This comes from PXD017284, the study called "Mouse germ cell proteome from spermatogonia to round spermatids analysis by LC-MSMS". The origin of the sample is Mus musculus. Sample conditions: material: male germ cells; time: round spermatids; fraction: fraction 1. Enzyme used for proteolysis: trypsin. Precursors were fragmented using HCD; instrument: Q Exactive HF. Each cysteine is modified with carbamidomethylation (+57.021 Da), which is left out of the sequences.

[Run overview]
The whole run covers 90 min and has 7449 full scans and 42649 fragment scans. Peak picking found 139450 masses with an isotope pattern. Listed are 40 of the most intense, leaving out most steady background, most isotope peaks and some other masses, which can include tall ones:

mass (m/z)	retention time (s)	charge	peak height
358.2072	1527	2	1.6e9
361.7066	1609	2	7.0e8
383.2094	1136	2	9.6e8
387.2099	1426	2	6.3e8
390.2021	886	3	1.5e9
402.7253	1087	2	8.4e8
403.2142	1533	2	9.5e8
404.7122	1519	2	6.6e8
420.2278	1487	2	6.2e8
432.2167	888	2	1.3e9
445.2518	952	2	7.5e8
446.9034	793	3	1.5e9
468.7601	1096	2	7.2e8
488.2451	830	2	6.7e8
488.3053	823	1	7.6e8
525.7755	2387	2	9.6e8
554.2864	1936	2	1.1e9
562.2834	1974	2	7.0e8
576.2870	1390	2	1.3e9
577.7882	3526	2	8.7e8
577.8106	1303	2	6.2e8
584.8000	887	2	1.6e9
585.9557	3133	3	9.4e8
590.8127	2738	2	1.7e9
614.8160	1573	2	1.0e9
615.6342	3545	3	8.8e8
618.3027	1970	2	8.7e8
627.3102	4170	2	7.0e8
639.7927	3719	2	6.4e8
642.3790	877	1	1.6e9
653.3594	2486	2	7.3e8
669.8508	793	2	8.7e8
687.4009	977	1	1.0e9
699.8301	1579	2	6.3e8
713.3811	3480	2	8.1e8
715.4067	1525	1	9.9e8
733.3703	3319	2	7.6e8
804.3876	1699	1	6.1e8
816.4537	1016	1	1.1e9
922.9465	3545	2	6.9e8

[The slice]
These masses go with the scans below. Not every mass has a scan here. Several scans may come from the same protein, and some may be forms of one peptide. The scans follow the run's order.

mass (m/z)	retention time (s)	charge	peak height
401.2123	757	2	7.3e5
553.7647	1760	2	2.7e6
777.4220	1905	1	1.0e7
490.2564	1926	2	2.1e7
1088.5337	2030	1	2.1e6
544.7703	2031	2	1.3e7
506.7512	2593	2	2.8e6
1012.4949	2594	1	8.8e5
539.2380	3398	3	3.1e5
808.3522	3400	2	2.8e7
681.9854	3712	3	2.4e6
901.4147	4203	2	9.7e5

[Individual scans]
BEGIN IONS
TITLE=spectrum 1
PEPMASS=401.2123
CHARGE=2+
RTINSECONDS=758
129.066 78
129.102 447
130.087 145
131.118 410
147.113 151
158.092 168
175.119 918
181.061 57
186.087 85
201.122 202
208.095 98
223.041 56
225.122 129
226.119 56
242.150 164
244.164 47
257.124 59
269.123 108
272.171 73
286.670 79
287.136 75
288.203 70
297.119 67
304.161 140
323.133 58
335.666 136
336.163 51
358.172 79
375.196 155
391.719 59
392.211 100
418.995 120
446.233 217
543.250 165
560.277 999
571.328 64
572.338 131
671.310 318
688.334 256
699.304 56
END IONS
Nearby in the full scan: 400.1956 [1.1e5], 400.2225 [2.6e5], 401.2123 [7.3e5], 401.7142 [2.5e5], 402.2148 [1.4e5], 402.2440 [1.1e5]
Best candidate: LQNAAER
How sure: confident
Runners-up: none in contention
Protein: Cytoplasmic dynein 2 heavy chain 1 (Dync2h1, Q45VK7)
Fragment ions: y1-17 (158.092) | y1 (175.119) | internal-NA (186.087) | b2-17 (225.122) | b2 (242.150) | internal-NAA (257.124) | y2-17 (287.136) | y2 (304.161) | y6-18^2 (335.666) | y6-17^2 (336.163) | y3-17 (358.172) | y3 (375.196) | prec-18^2 (392.211) | y4 (446.233) | y5-17 (543.250) | y5 (560.277) | y6-17 (671.310) | y6 (688.334)

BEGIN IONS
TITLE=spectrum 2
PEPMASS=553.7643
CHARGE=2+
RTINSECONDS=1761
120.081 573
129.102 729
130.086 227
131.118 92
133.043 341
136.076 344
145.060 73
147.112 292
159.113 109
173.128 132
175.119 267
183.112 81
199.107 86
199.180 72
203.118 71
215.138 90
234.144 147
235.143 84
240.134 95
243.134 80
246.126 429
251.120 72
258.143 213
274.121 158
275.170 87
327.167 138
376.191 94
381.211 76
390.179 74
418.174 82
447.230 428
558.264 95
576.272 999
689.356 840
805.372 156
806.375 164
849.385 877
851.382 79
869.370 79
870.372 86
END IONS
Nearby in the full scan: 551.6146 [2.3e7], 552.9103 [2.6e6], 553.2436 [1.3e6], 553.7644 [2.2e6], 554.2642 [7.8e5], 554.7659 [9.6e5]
Best candidate: SGLCIEANSR
How sure: confident
Runners-up: none in contention
Protein: Cytoplasmic dynein 2 heavy chain 1 (Dync2h1, Q45VK7)
Fragment ions: imm C(cam) (133.043) | b2 (145.060) | y1 (175.119) | internal-IE-28 (215.138) | b3-18 (240.134) | internal-IE (243.134) | internal-LC-28 (246.126) | b3 (258.143) | internal-LC (274.121) | y3 (376.191) | a4 (390.179) | b4 (418.174) | y4 (447.230) | y5-18 (558.264) | y5 (576.272) | y6 (689.356) | y7 (849.385)

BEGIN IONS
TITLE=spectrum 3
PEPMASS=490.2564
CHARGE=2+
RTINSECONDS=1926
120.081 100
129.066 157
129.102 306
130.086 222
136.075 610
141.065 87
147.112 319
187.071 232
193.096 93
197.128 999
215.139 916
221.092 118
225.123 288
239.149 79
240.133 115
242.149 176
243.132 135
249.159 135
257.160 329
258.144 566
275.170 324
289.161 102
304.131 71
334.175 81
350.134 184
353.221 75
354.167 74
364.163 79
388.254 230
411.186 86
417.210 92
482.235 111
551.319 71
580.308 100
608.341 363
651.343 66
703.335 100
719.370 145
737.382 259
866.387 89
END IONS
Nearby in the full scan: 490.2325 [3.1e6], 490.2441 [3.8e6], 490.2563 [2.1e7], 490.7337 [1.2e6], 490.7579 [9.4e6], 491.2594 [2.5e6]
Best candidate: ELEGYIQK
How sure: fairly confident
Runners-up: none in contention
Protein: Cytoplasmic dynein 2 heavy chain 1 (Dync2h1, Q45VK7) (or a close relative)
Fragment ions: y1-18 (129.102) | y1-17 (130.086) | imm Y (136.075) | y1 (147.112) | internal-EG (187.071) | internal-GY-28 (193.096) | a2 (215.139) | internal-GY (221.092) | b2-18 (225.123) | internal-IQ (242.149) | b2 (243.132) | y2-18 (257.160) | y2-17 (258.144) | y2 (275.170) | internal-GYI (334.175) | internal-EGY (350.134) | b3-18 (354.167) | y3 (388.254) | b4-18 (411.186) | y4 (551.319) | y5 (608.341) | y6-18 (719.370) | y6 (737.382)

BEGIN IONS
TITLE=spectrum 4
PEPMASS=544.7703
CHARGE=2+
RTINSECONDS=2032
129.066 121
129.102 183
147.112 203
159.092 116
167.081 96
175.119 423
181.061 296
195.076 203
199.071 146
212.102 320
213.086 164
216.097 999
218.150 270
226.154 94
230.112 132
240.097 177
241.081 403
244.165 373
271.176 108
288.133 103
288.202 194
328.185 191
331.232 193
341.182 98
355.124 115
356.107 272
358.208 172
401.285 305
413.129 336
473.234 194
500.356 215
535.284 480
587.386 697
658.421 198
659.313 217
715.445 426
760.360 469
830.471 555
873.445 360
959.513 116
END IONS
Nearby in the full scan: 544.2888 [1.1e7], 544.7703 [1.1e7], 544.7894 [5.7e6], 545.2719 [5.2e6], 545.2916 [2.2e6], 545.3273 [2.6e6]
Best candidate: SQITWDNPK
How sure: confident
Runners-up: none in contention
Protein: Cytoplasmic dynein 2 heavy chain 1 (Dync2h1, Q45VK7)
Fragment ions: y1-18 (129.102) | y1 (147.112) | imm W (159.092) | b2-17 (199.071) | b2 (216.097) | y2-18 (226.154) | y2 (244.165) | y3-17 (341.182) | y3 (358.208) | y4 (473.234) | y5 (659.313) | y6 (760.360) | y7 (873.445)

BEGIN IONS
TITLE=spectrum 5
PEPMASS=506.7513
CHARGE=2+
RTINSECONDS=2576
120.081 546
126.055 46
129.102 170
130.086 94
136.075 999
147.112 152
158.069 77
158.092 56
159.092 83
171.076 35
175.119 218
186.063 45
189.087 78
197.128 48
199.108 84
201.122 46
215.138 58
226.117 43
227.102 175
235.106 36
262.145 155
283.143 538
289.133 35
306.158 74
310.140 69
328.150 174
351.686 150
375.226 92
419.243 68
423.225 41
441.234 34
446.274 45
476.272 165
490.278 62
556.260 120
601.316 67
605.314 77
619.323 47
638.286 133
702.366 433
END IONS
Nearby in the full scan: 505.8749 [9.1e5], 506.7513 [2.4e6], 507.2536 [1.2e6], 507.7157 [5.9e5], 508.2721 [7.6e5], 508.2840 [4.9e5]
Best candidate: YFPETLDK
How sure: confident
Runners-up: none in contention
Protein: Cytoplasmic dynein 2 heavy chain 1 (Dync2h1, Q45VK7)
Fragment ions: imm F (120.081) | y1-18 (129.102) | y1-17 (130.086) | imm Y (136.075) | y1 (147.112) | internal-TL-18 (197.128) | internal-PE-28 (199.108) | internal-TL (215.138) | internal-PE (227.102) | y2 (262.145) | a2 (283.143) | internal-PET-18 (310.140) | internal-PET (328.150) | y6^2 (351.686) | y3 (375.226) | internal-PETL (441.234) | y4 (476.272) | internal-PETLD (556.260) | y5 (605.314) | b5 (638.286) | y6 (702.366)

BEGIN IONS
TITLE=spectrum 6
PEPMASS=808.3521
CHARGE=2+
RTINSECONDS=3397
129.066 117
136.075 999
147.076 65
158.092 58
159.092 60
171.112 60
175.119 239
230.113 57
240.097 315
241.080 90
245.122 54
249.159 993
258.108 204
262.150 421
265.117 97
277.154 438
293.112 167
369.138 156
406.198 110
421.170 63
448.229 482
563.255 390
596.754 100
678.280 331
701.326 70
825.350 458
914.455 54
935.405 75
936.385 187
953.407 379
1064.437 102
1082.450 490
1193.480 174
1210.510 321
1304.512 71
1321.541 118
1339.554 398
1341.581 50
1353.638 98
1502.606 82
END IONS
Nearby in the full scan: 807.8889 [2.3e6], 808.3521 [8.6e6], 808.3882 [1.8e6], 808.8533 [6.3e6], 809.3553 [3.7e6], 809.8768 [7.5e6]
Best candidate: LYEQEQFDDWSR
How sure: confident
Runners-up: none in contention
Protein: Cytoplasmic dynein 2 heavy chain 1 (Dync2h1, Q45VK7)
Fragment ions: imm Y (136.075) | y1-17 (158.092) | imm W (159.092) | y1 (175.119) | internal-EQ-28 (230.113) | internal-EQ-18 (240.097) | y2-17 (245.122) | a2 (249.159) | internal-EQ (258.108) | y2 (262.150) | internal-YE-28 (265.117) | b2 (277.154) | internal-YE (293.112) | b3 (406.198) | internal-YEQ (421.170) | y3 (448.229) | y4 (563.255) | y9-18^2 (596.754) | y5 (678.280) | y6 (825.350) | y7-18 (935.405) | y7-17 (936.385) | y7 (953.407) | y8-18 (1064.437) | y8 (1082.450) | y9-17 (1193.480) | y9 (1210.510) | y10-18 (1321.541) | y10 (1339.554) | y11 (1502.606)

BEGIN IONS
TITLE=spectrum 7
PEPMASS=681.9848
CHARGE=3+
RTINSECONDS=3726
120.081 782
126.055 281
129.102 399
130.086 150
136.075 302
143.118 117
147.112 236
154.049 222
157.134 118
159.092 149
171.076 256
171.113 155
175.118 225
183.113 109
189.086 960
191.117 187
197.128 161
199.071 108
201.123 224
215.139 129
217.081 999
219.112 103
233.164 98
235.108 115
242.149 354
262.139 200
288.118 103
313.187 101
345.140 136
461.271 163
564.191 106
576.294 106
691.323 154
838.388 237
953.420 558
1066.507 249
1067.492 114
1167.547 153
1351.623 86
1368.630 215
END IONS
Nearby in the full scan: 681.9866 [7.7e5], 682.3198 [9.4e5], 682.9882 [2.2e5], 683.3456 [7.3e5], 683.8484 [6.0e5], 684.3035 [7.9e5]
Best candidate: SEAGLAFSNTIDFDDAKDK
How sure: confident
Runners-up: none in contention
Protein: Cytoplasmic dynein 2 heavy chain 1 (Dync2h1, Q45VK7)
Fragment ions: imm F (120.081) | y1-18 (129.102) | y1-17 (130.086) | internal-GL-28 (143.118) | y1 (147.112) | internal-GL (171.113) | a2 (189.086) | internal-AF-28 (191.117) | internal-TI-18 (197.128) | b2-18 (199.071) | internal-TI (215.139) | b2 (217.081) | internal-AF (219.112) | internal-FS (235.108) | internal-AGL (242.149) | y2 (262.139) | b3 (288.118) | internal-AGLA (313.187) | b4 (345.140) | y4 (461.271) | y5 (576.294) | y6 (691.323) | y7 (838.388) | y8 (953.420) | y9 (1066.507) | y10 (1167.547) | y12 (1368.630)

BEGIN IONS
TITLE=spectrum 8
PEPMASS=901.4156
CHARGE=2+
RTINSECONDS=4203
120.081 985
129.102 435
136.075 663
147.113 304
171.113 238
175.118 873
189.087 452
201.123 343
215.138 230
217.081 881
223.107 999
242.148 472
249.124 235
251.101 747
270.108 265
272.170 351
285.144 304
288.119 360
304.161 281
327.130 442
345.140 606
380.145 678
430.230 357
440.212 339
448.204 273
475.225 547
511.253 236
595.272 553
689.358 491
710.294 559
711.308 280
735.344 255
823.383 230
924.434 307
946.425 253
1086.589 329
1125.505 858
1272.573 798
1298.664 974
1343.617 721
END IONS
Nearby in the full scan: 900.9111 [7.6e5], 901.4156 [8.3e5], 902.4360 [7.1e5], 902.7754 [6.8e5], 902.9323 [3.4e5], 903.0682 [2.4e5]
Best candidate: SEAGLAFSNTIDFDDAK selected as M+1
How sure: confident
Runners-up: none in contention
Protein: Cytoplasmic dynein 2 heavy chain 1 (Dync2h1, Q45VK7)
Fragment ions: imm F (120.081) | y1-18 (129.102) | y1 (147.113) | internal-GL (171.113) | a2 (189.087) | y2-17 (201.123) | internal-TI (215.138) | b2 (217.081) | internal-AGL (242.148) | b3-18 (270.108) | b3 (288.119) | b4-18 (327.130) | b4 (345.140) | b5-18 (440.212) | y4 (448.204) | b6-18 (511.253) | y5 (595.272) | y6 (710.294) | y7 (823.383) | y8 (924.434) | y10 (1125.505) | y11 (1272.573) | y12 (1343.617)

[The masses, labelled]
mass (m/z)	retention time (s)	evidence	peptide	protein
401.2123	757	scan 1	LQNAAER	Dync2h1
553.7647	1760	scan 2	SGLCIEANSR	Dync2h1
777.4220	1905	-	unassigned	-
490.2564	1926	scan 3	ELEGYIQK	Dync2h1 (or a close relative)
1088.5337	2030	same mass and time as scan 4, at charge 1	SQITWDNPK	Dync2h1
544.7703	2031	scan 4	SQITWDNPK	Dync2h1
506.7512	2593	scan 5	YFPETLDK	Dync2h1
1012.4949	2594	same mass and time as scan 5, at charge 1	YFPETLDK	Dync2h1
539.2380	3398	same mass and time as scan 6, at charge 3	LYEQEQFDDWSR	Dync2h1
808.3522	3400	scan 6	LYEQEQFDDWSR	Dync2h1
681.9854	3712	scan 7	SEAGLAFSNTIDFDDAKDK	Dync2h1
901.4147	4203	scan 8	SEAGLAFSNTIDFDDAK selected as M+1	Dync2h1

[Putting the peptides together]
- Scans 1, 2, 3, 4, 5, 6, 7 and 8: 8 peptides of Cytoplasmic dynein 2 heavy chain 1 (Dync2h1, Q45VK7). These scans cover residues 56-74, 319-326, 529-540, 551-560 and 661-684 of its 4306 residues. 1 of the peptides could also come from a close relative.